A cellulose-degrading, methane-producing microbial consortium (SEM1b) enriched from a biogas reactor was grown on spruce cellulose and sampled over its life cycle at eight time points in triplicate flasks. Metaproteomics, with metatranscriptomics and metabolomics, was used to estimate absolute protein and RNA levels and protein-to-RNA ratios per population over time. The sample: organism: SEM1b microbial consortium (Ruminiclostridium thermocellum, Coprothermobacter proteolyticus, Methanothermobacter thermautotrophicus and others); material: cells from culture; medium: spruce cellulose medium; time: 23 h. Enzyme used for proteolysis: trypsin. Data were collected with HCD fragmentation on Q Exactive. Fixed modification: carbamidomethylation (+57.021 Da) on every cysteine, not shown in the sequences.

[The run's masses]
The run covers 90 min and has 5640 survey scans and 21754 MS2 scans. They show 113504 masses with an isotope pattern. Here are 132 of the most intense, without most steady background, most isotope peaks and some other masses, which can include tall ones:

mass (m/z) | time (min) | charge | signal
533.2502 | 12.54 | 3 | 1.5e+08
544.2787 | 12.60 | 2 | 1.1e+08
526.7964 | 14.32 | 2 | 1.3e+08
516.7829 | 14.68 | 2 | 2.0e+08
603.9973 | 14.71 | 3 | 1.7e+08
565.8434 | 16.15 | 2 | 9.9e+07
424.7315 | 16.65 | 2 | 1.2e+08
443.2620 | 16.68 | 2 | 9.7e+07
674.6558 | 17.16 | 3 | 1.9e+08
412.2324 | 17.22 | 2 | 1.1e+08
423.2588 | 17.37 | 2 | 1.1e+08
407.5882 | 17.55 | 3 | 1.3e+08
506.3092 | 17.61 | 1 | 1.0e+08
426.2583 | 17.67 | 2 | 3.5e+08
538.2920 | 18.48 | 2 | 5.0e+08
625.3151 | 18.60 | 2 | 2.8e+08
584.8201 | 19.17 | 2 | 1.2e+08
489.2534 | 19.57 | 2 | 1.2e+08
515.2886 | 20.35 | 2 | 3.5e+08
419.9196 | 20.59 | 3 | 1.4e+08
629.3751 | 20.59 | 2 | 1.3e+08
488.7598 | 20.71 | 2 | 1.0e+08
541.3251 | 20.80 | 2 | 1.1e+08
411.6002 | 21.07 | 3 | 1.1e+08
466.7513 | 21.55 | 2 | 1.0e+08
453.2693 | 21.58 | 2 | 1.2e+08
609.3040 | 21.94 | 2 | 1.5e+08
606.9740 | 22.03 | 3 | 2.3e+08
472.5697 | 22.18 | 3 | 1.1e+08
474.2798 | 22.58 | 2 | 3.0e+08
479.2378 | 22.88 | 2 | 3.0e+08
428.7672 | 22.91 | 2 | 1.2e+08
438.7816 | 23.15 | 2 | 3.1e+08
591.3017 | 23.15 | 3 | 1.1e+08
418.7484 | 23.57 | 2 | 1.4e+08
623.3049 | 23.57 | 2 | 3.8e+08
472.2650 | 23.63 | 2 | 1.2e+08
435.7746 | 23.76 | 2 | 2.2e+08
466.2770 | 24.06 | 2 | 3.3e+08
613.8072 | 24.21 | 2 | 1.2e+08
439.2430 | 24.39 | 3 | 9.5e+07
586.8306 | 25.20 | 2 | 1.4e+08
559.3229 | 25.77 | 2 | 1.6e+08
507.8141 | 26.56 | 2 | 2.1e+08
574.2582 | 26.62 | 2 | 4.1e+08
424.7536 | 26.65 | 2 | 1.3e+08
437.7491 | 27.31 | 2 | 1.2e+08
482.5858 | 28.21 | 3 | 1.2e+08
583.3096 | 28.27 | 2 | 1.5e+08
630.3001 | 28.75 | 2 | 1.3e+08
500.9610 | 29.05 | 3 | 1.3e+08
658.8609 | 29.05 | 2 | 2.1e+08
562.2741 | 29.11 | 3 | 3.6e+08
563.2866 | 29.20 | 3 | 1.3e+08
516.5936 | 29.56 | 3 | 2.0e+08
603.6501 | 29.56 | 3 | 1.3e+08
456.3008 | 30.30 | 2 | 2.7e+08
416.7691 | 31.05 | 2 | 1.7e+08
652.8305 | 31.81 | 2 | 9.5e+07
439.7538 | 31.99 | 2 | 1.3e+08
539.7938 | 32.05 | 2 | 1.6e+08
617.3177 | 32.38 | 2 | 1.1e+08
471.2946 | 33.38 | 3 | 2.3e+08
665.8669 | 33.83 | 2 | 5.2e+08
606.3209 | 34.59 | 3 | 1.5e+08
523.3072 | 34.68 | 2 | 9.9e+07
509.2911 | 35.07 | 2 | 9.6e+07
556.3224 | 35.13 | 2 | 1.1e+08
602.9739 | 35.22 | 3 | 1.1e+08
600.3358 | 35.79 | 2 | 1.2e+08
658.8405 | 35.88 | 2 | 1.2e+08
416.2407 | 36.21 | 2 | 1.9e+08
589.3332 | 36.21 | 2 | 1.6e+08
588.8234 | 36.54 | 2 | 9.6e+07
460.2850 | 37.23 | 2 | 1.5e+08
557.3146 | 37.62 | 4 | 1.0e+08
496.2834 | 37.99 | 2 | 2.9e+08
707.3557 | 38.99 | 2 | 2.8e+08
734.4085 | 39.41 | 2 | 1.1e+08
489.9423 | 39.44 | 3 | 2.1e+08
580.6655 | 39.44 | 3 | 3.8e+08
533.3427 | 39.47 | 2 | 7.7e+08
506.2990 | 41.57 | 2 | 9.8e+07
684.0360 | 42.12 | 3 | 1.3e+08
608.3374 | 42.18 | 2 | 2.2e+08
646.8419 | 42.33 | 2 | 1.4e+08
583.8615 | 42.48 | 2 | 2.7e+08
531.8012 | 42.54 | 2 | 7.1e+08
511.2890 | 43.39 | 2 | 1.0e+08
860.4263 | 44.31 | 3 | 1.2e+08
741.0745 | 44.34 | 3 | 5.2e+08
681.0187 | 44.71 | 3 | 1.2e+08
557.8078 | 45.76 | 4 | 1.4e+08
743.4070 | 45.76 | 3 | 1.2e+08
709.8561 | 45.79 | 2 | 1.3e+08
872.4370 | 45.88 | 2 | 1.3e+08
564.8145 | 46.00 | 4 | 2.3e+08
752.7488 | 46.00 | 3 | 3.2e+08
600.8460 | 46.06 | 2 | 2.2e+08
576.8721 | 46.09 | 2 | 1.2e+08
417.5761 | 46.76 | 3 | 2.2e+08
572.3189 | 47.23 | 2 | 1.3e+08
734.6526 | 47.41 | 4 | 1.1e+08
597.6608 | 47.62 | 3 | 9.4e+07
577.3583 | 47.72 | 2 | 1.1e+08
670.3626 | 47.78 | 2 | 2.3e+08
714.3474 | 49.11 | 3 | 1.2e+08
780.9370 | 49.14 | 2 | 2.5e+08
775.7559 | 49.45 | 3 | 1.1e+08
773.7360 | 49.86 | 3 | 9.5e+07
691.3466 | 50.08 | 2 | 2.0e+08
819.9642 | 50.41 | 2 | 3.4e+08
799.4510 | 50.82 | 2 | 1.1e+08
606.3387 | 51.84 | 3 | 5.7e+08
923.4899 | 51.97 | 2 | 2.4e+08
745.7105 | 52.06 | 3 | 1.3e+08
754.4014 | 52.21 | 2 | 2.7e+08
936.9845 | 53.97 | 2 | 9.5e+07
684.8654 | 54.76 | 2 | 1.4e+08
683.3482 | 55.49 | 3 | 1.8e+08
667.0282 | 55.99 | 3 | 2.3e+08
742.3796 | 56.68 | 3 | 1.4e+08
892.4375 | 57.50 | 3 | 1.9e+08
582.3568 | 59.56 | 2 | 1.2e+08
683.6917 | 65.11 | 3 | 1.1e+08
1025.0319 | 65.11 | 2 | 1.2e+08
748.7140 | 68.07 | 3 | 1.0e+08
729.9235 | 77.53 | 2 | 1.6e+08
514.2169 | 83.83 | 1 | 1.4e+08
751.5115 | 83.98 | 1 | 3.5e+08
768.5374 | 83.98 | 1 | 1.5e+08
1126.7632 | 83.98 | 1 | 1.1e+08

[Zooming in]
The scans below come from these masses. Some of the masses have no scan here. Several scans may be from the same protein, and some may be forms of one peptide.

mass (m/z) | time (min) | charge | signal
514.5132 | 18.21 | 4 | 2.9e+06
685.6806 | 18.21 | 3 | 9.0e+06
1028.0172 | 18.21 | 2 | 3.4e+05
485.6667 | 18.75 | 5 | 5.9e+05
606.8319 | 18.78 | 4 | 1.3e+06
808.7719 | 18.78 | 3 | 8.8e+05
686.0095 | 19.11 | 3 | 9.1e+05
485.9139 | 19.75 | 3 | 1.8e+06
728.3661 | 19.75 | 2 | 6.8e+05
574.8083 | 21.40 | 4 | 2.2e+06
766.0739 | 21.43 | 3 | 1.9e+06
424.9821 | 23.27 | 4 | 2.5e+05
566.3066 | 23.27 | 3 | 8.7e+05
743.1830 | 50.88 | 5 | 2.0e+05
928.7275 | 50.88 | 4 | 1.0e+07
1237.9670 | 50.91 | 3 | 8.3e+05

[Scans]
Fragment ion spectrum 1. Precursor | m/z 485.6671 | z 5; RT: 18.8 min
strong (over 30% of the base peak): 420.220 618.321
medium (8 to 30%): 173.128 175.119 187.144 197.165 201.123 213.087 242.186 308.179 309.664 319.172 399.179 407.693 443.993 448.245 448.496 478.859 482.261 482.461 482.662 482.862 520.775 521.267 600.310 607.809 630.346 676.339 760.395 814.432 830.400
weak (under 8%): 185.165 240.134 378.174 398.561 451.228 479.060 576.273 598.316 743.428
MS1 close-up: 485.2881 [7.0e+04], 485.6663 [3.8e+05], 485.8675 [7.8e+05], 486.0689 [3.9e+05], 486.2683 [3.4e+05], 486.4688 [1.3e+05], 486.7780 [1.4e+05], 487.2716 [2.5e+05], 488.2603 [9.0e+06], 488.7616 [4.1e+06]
Possible identities:
* KLKFDTLQVHAGQKPDPTTGSR | 0.90
Protein: O-acetylhomoserine/O-acetylserine sulfhydrylase (Cthe_1842, A3DGI4, Acetivibrio thermocellus)
What each peak is: 618.32 is y6+ | 420.22 is y4+ | 521.27 is y5+ | 309.66 is y6++ | 482.46 is precursor-NH3^5 isotope | 830.40 is y8+ | 482.26 is precursor-NH3^5 | 319.17 is y3+ | 482.66 is precursor-NH3^5 2nd isotope | 213.09 is PD internal | 607.81 is y12++ | 600.31 is y6-H2O+ | 242.19 is b2+ | 175.12 is y1+ | 308.18 is b5-NH3++ | 676.34 is y13++ | 482.86 is precursor-NH3^5 3rd isotope | 598.32 is y17+++ | 451.23 is y13+++

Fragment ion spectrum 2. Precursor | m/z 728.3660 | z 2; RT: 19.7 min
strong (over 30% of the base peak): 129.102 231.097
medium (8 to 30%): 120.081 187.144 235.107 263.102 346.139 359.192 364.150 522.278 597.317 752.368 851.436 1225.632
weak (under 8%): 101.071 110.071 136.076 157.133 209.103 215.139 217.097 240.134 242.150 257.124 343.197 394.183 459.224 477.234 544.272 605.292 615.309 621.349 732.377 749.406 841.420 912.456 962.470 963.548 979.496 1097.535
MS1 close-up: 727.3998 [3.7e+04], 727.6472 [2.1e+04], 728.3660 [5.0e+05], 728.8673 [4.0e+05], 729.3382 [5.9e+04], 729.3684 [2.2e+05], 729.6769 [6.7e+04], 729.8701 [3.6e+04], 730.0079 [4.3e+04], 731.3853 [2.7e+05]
Possible identities:
* FDTLQVHAGQKPD | 0.99
Protein: O-acetylhomoserine/O-acetylserine sulfhydrylase (Cthe_1842, A3DGI4, Acetivibrio thermocellus)
What each peak is: 231.10 is y2+ | 120.08 is imm. F | 263.10 is b2+ | 364.15 is b3+ | 752.37 is y7+ | 346.14 is b3-H2O+ | 187.14 is TL-CO internal | 1225.63 is b11+ | 851.44 is y8+ | 359.19 is y3+ | 597.32 is y11++ | 235.11 is a2+ | 110.07 is imm. H | 979.50 is y9+ | 615.31 is y6+ | 394.18 is HAGQ internal | 101.07 is imm. Q | 841.42 is b7+ | 1097.54 is b10+ | 209.10 is HA internal | 215.14 is TL internal | 912.46 is b8+ | 544.27 is y5+ | 257.12 is AGQ internal | 962.47 is y9-NH3+ | 459.22 is b4-H2O+ | 242.15 is LQ internal | 477.23 is b4+ | 605.29 is b5+ | 343.20 is TLQ internal

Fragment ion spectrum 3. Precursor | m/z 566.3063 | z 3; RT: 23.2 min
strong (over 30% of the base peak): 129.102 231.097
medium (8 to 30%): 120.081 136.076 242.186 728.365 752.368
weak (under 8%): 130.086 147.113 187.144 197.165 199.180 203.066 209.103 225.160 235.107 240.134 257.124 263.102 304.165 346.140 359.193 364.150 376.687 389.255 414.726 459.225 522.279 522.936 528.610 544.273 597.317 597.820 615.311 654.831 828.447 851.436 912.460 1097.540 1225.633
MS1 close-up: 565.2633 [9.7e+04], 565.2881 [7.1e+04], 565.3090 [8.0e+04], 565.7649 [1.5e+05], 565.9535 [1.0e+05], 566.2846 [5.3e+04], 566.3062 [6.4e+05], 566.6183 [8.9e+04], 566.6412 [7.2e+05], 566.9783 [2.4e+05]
Against scan 2, the neutral mass is about 241.18 Da heavier. Recurring here: scan 2's y2+, y3+, y5+, y6+, y7+, y8+ and y11++.
Possible identities:
* LKFDTLQVHAGQKPD | 0.99
Protein: O-acetylhomoserine/O-acetylserine sulfhydrylase (Cthe_1842, A3DGI4, Acetivibrio thermocellus)
What each peak is: 231.10 is y2+ | 728.37 is y13++ | 242.19 is b2+ | 752.37 is y7+ | 120.08 is imm. F | 364.15 is FDT internal | 528.61 is y14+++ | 263.10 is FD internal | 615.31 is y6+ | 851.44 is y8+ | 597.82 is y11++ isotope | 359.19 is y3+ | 654.83 is y12++ | 544.27 is y5+ | 376.69 is y7++ | 235.11 is FD-CO internal | 597.32 is y11++ | 389.26 is b3+ | 257.12 is AGQ internal | 346.14 is FDT-H2O internal | 209.10 is HA internal | 225.16 is b2-NH3+

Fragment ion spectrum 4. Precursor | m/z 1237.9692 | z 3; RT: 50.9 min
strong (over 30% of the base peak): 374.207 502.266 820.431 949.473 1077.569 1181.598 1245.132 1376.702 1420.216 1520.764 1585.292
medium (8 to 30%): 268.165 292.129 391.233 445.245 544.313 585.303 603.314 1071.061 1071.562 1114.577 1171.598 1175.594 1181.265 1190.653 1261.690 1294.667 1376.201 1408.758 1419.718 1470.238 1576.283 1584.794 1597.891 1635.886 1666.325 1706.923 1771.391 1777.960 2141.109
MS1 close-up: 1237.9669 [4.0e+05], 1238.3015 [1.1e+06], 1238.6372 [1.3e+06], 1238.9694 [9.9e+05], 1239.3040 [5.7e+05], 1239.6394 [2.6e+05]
Possible identities:
* AVPIYQTTSYVFNSPEHAANLFALKEPGNIYTR | 0.99
Protein: O-acetylhomoserine/O-acetylserine sulfhydrylase (Cthe_1842, A3DGI4, Acetivibrio thermocellus)
What each peak is: 820.43 is y7+ | 1181.60 is y31+++ isotope | 1420.22 is y25++ isotope | 949.47 is y8+ | 1245.13 is y22++ | 502.27 is PIYQ internal | 1585.29 is y28++ isotope | 374.21 is PIY internal | 1520.76 is y27++ | 1077.57 is y9+ | 1376.70 is y24++ isotope | 1071.56 is y19++ isotope | 1470.24 is y26++ | 268.17 is b3+ | 1666.33 is y29++ | 1294.67 is y23++ | 1408.76 is y12+ | 1419.72 is y25++ | 1261.69 is y11+ | 1190.65 is y10+ | 292.13 is YQ internal | 1706.92 is y15+ | 1071.06 is y19++ | 1376.20 is y24++ | 1181.27 is y31+++ | 1576.28 is y28-NH3++ | 1171.60 is y21++ | 1114.58 is y20++ | 603.31 is PIYQT internal | 1584.79 is y28++ | 1777.96 is y16+ | 1635.89 is y14+ | 2141.11 is y19+ | 1771.39 is y31++ | 544.31 is b5+

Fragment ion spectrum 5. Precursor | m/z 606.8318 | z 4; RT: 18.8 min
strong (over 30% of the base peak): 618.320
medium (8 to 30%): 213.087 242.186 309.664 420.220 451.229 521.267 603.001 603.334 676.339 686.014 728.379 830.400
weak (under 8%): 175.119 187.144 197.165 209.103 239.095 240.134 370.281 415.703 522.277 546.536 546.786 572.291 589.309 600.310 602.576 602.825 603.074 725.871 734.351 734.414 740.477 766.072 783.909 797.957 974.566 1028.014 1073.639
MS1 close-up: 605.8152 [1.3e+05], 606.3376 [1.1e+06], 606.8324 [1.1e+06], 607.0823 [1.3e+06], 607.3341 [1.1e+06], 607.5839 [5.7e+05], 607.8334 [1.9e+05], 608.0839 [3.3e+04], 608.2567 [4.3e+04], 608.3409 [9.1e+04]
The same neutral mass as scan 1, in a different charge state and at about the same time. Shared peaks include scan 1's y1+, y4+, y5+, y6+, y6++, y8+, y13++ and y13+++.
Possible identities:
* KLKFDTLQVHAGQKPDPTTGSR | 0.99
Protein: O-acetylhomoserine/O-acetylserine sulfhydrylase (Cthe_1842, A3DGI4, Acetivibrio thermocellus)
What each peak is: 618.32 is y6+ | 830.40 is y8+ | 603.33 is b16+++ isotope | 676.34 is y13++ | 309.66 is y6++ | 603.00 is b16+++ | 242.19 is b2+ | 420.22 is y4+ | 728.38 is y20+++ | 451.23 is y13+++ | 521.27 is y5+ | 213.09 is PD internal | 602.83 is precursor-NH3++++ isotope | 175.12 is y1+ | 600.31 is y6-H2O+ | 415.70 is y8++ | 603.07 is precursor-NH3++++ 2nd isotope | 1073.64 is b9+ | 546.54 is y20++++ | 602.58 is precursor-NH3++++ | 725.87 is y14++ | 546.79 is y20++++ isotope | 209.10 is HA internal | 1028.01 is y19++ | 974.57 is b8+ | 572.29 is y11++ | 370.28 is b3+ | 797.96 is b14++ | 766.07 is y21+++

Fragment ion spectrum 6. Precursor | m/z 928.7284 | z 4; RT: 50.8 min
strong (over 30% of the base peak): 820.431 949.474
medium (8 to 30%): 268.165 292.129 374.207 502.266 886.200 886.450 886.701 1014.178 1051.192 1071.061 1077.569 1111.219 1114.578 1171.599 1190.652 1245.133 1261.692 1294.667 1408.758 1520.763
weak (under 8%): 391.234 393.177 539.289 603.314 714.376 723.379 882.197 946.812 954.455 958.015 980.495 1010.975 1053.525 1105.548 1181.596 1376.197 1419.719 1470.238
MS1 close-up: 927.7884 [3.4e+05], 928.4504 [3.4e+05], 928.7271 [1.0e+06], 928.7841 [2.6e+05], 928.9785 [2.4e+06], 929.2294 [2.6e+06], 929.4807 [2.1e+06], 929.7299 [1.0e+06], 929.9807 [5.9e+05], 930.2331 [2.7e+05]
Same neutral mass as scan 4, in a different charge state and at about the same time. Shared peaks include that scan's y20++, y21++, y22++, y23++, y24++, y25++, y26++ and y27++.
Possible identities:
* AVPIYQTTSYVFNSPEHAANLFALKEPGNIYTR | 0.99
Protein: O-acetylhomoserine/O-acetylserine sulfhydrylase (Cthe_1842, A3DGI4, Acetivibrio thermocellus)
What each peak is: 820.43 is y7+ | 949.47 is y8+ | 1071.06 is y19++ | 886.70 is y31++++ 2nd isotope | 1077.57 is y9+ | 374.21 is PIY internal | 1245.13 is y22++ | 886.45 is y31++++ isotope | 292.13 is YQ internal | 502.27 is PIYQ internal | 886.20 is y31++++ | 1114.58 is y20++ | 1171.60 is y21++ | 1261.69 is y11+ | 1190.65 is y10+ | 1294.67 is y23++ | 268.17 is b3+ | 1111.22 is y29+++ | 1014.18 is y27+++ | 1408.76 is y12+ | 1520.76 is y27++ | 1419.72 is y25++ | 603.31 is PIYQT internal | 958.02 is y17++ | 539.29 is y9++ | 1376.20 is y24++ | 980.50 is y26+++ | 1470.24 is y26++ | 714.38 is y19+++ | 393.18 is YQT internal | 946.81 is y25+++ | 723.38 is y6+

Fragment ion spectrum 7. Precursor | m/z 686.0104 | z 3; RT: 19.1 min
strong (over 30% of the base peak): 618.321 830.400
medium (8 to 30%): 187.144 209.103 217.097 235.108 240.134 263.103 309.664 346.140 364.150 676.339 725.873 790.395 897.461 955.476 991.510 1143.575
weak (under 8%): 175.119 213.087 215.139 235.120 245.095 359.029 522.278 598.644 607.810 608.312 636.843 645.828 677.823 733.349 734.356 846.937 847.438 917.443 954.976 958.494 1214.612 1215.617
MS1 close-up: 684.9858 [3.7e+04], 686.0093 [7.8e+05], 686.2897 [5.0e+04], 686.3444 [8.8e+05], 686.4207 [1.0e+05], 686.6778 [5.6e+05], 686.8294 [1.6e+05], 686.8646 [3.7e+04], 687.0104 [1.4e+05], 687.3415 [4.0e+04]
Compared with scan 5, this peptide measures about 368.29 Da lighter. The peaks in common include that scan's y1+, y6+, y6++, y8+, y13++ and y14++.
Possible identities:
* FDTLQ[Deamidated]VHAGQKPDPTTGSR | 0.99
Protein: O-acetylhomoserine/O-acetylserine sulfhydrylase (Cthe_1842, A3DGI4, Acetivibrio thermocellus)
What each peak is: 618.32 is y6+ | 830.40 is y8+ | 263.10 is b2+ | 676.34 is y13++ | 364.15 is b3+ | 235.11 is a2+ | 790.40 is y15++ | 725.87 is y14++ | 346.14 is b3-H2O+ | 897.46 is y17++ | 187.14 is TL-CO internal | 309.66 is y6++ | 1143.58 is y11+ | 955.48 is y18++ isotope | 209.10 is HA internal | 608.31 is y12++ isotope | 847.44 is y16++ isotope | 213.09 is PD internal | 175.12 is y1+ | 607.81 is y12++ | 215.14 is TL internal | 733.35 is y7+ | 1215.62 is y12+ isotope | 846.94 is y16++ | 598.64 is y17+++ | 1214.61 is y12+ | 954.98 is y18++ | 958.49 is y9+ | 245.10 is b2-H2O+

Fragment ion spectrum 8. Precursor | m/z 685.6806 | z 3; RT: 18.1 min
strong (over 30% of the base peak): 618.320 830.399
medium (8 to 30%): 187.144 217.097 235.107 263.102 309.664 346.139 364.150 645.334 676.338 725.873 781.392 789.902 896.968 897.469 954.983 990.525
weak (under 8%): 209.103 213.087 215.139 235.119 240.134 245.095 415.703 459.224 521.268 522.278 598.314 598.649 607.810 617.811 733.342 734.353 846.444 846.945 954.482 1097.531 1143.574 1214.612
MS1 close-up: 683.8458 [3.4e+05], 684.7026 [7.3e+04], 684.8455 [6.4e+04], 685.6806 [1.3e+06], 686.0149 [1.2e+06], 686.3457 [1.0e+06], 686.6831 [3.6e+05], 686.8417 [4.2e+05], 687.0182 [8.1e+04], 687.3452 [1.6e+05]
Compared with scan 7, this peptide measures about 0.99 Da lighter. The peaks in common include scan 7's y6++, y7+, y8+, y11+, y12+, y12++, y13++ and y14++. Moved by the same mass, divided by the ion's charge: that scan's y15++ to 789.90, y16++ to 846.44, y17++ to 896.97, y17+++ to 598.31, y18++ to 954.48.
Possible identities:
* FDTLQVHAGQKPDPTTGSR | 0.99
Protein: O-acetylhomoserine/O-acetylserine sulfhydrylase (Cthe_1842, A3DGI4, Acetivibrio thermocellus)
What each peak is: 618.32 is y6+ | 830.40 is y8+ | 263.10 is b2+ | 676.34 is y13++ | 364.15 is b3+ | 235.11 is a2+ | 725.87 is y14++ | 187.14 is TL-CO internal | 346.14 is b3-H2O+ | 781.39 is y15-NH3++ | 897.47 is y17++ isotope | 789.90 is y15++ | 954.98 is y18++ isotope | 309.66 is y6++ | 896.97 is y17++ | 1143.57 is y11+ | 846.95 is y16++ isotope | 607.81 is y12++ | 598.65 is y17+++ isotope | 415.70 is y8++ | 213.09 is PD internal | 1214.61 is y12+ | 846.44 is y16++ | 209.10 is HA internal | 954.48 is y18++ | 521.27 is y5+ | 598.31 is y17+++ | 1097.53 is b10+ | 459.22 is b4-H2O+ | 733.34 is y7+ | 245.10 is b2-H2O+ | 215.14 is TL internal

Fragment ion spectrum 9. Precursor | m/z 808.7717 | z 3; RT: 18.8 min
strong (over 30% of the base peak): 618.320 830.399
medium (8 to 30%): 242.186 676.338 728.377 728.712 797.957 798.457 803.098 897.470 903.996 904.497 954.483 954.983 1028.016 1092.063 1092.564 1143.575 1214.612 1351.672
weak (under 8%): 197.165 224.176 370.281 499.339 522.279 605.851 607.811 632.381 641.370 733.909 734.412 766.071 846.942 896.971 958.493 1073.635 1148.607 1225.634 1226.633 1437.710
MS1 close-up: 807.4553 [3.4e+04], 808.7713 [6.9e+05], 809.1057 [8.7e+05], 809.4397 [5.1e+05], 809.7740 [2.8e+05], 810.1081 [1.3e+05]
The same neutral mass as scan 5, at another charge and at about the same time. Shared peaks include that scan's b9+, b14++, y6+, y8+, y13++, y19++, y20+++ and y21+++.
Possible identities:
* KLKFDTLQVHAGQKPDPTTGSR | 0.99
Protein: O-acetylhomoserine/O-acetylserine sulfhydrylase (Cthe_1842, A3DGI4, Acetivibrio thermocellus)
What each peak is: 618.32 is y6+ | 830.40 is y8+ | 728.71 is y20+++ isotope | 1092.56 is y20++ isotope | 1028.02 is y19++ | 904.50 is b16++ isotope | 1143.58 is y11+ | 728.38 is y20+++ | 798.46 is b14++ isotope | 954.98 is y18++ isotope | 242.19 is b2+ | 904.00 is b16++ | 1092.06 is y20++ | 797.96 is b14++ | 1214.61 is y12+ | 897.47 is y17++ isotope | 954.48 is y18++ | 803.10 is precursor-NH3+++ | 676.34 is y13++ | 1351.67 is y13+ | 370.28 is b3+ | 958.49 is y9+ | 896.97 is y17++ | 1073.64 is b9+ | 607.81 is y12++ | 605.85 is b10++ | 734.41 is b13++ isotope | 1148.61 is y21++ | 499.34 is b4-H2O+ | 733.91 is b13++ | 766.07 is y21+++ | 632.38 is b5+ | 641.37 is b11++ | 224.18 is b2-H2O+

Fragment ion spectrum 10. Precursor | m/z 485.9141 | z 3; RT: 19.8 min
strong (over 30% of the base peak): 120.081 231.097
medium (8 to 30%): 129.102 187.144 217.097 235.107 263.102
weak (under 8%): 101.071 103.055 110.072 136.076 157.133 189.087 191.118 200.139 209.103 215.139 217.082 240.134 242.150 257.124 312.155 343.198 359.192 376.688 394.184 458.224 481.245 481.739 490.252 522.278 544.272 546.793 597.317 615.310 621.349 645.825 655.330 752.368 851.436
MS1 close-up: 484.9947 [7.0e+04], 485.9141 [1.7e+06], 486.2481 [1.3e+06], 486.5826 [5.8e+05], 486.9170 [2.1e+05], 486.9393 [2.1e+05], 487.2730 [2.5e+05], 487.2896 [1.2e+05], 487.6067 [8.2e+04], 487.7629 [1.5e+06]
The same neutral mass as scan 2, in a different charge state and at about the same time. The peaks in common include that scan's b2+, y2+, y3+, y5+, y6+, y7+, y8+ and y11++.
Possible identities:
* FDTLQVHAGQKPD | 0.99
Protein: O-acetylhomoserine/O-acetylserine sulfhydrylase (Cthe_1842, A3DGI4, Acetivibrio thermocellus)
What each peak is: 120.08 is imm. F | 231.10 is y2+ | 235.11 is a2+ | 187.14 is TL-CO internal | 263.10 is b2+ | 101.07 is imm. Q | 110.07 is imm. H | 752.37 is y7+ | 615.31 is y6+ | 242.15 is LQ internal | 376.69 is y7++ | 597.32 is y11++ | 343.20 is TLQ internal | 215.14 is TL internal | 217.08 is DT internal | 851.44 is y8+ | 359.19 is y3+ | 257.12 is AGQ internal | 544.27 is y5+ | 394.18 is HAGQ internal | 209.10 is HA internal | 481.74 is y9-NH3++ | 546.79 is y10++ | 490.25 is y9++ | 458.22 is DTLQ internal | 189.09 is DT-CO internal | 481.25 is y9-H2O++ | 645.83 is y12-H2O++

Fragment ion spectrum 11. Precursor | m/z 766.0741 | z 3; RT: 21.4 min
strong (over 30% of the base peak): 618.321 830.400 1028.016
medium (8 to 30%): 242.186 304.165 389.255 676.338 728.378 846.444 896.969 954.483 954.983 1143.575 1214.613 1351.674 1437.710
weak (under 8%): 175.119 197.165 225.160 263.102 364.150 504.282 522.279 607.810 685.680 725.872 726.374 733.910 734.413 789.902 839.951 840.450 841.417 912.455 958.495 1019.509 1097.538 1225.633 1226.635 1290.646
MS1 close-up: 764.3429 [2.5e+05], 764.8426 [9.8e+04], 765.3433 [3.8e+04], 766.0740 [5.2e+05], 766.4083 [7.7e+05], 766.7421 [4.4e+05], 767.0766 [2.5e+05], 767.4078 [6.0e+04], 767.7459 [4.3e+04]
Against scan 9, the neutral mass is about 128.09 Da lighter. The peaks in common include scan 9's y12+, y12++, y13+, y13++, y17++, y18++, y19++ and y20+++. Moved by the same mass, divided by the ion's charge: that scan's b3+ to 242.19 (b2+ here), b5+ to 504.28 (b4+ here), b14++ to 733.91 (b13++ here), b16++ to 839.95 (b15++ here).
Possible identities:
* LKFDTLQVHAGQKPDPTTGSR | 0.99
Protein: O-acetylhomoserine/O-acetylserine sulfhydrylase (Cthe_1842, A3DGI4, Acetivibrio thermocellus)
What each peak is: 618.32 is y6+ | 1028.02 is y19++ | 830.40 is y8+ | 242.19 is b2+ | 954.98 is y18++ isotope | 954.48 is y18++ | 676.34 is y13++ | 1143.58 is y11+ | 896.97 is y17++ | 1214.61 is y12+ | 728.38 is y20+++ | 389.26 is b3+ | 1351.67 is y13+ | 846.44 is y16++ | 789.90 is y15++ | 1019.51 is y19-NH3++ | 958.50 is y9+ | 607.81 is y12++ | 364.15 is FDT internal | 840.45 is b15++ isotope | 726.37 is y14++ isotope | 725.87 is y14++ | 225.16 is b2-NH3+ | 175.12 is y1+ | 685.68 is y19+++ | 504.28 is b4+ | 734.41 is b13++ isotope | 263.10 is FD internal | 733.91 is b13++ | 839.95 is b15++

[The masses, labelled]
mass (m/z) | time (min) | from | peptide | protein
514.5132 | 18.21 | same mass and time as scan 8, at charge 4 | FDTLQVHAGQKPDPTTGSR | O-acetylhomoserine/O-acetylserine sulfhydrylase (A3DGI4)
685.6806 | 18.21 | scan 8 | FDTLQVHAGQKPDPTTGSR | O-acetylhomoserine/O-acetylserine sulfhydrylase (A3DGI4)
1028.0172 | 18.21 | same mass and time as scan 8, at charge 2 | FDTLQVHAGQKPDPTTGSR | O-acetylhomoserine/O-acetylserine sulfhydrylase (A3DGI4)
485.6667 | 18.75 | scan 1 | KLKFDTLQVHAGQKPDPTTGSR | O-acetylhomoserine/O-acetylserine sulfhydrylase (A3DGI4)
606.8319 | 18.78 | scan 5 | KLKFDTLQVHAGQKPDPTTGSR | O-acetylhomoserine/O-acetylserine sulfhydrylase (A3DGI4)
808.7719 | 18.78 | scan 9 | KLKFDTLQVHAGQKPDPTTGSR | O-acetylhomoserine/O-acetylserine sulfhydrylase (A3DGI4)
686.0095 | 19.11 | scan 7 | FDTLQ[Deamidated]VHAGQKPDPTTGSR | O-acetylhomoserine/O-acetylserine sulfhydrylase (A3DGI4)
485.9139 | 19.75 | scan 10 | FDTLQVHAGQKPD | O-acetylhomoserine/O-acetylserine sulfhydrylase (A3DGI4)
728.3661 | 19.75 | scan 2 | FDTLQVHAGQKPD | O-acetylhomoserine/O-acetylserine sulfhydrylase (A3DGI4)
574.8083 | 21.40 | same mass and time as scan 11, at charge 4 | LKFDTLQVHAGQKPDPTTGSR | O-acetylhomoserine/O-acetylserine sulfhydrylase (A3DGI4)
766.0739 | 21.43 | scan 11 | LKFDTLQVHAGQKPDPTTGSR | O-acetylhomoserine/O-acetylserine sulfhydrylase (A3DGI4)
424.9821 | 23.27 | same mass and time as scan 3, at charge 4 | LKFDTLQVHAGQKPD | O-acetylhomoserine/O-acetylserine sulfhydrylase (A3DGI4)
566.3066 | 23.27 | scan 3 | LKFDTLQVHAGQKPD | O-acetylhomoserine/O-acetylserine sulfhydrylase (A3DGI4)
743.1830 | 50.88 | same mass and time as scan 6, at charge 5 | AVPIYQTTSYVFNSPEHAANLFALKEPGNIYTR | O-acetylhomoserine/O-acetylserine sulfhydrylase (A3DGI4)
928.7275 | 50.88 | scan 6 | AVPIYQTTSYVFNSPEHAANLFALKEPGNIYTR | O-acetylhomoserine/O-acetylserine sulfhydrylase (A3DGI4)
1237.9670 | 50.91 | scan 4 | AVPIYQTTSYVFNSPEHAANLFALKEPGNIYTR | O-acetylhomoserine/O-acetylserine sulfhydrylase (A3DGI4)

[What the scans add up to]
- Scans 1, 2, 3, 4, 5, 6, 7, 8, 9, 10 and 11: 6 peptides of O-acetylhomoserine/O-acetylserine sulfhydrylase (Cthe_1842, A3DGI4, Acetivibrio thermocellus). These scans cover residues 5-59 of its 430 residues.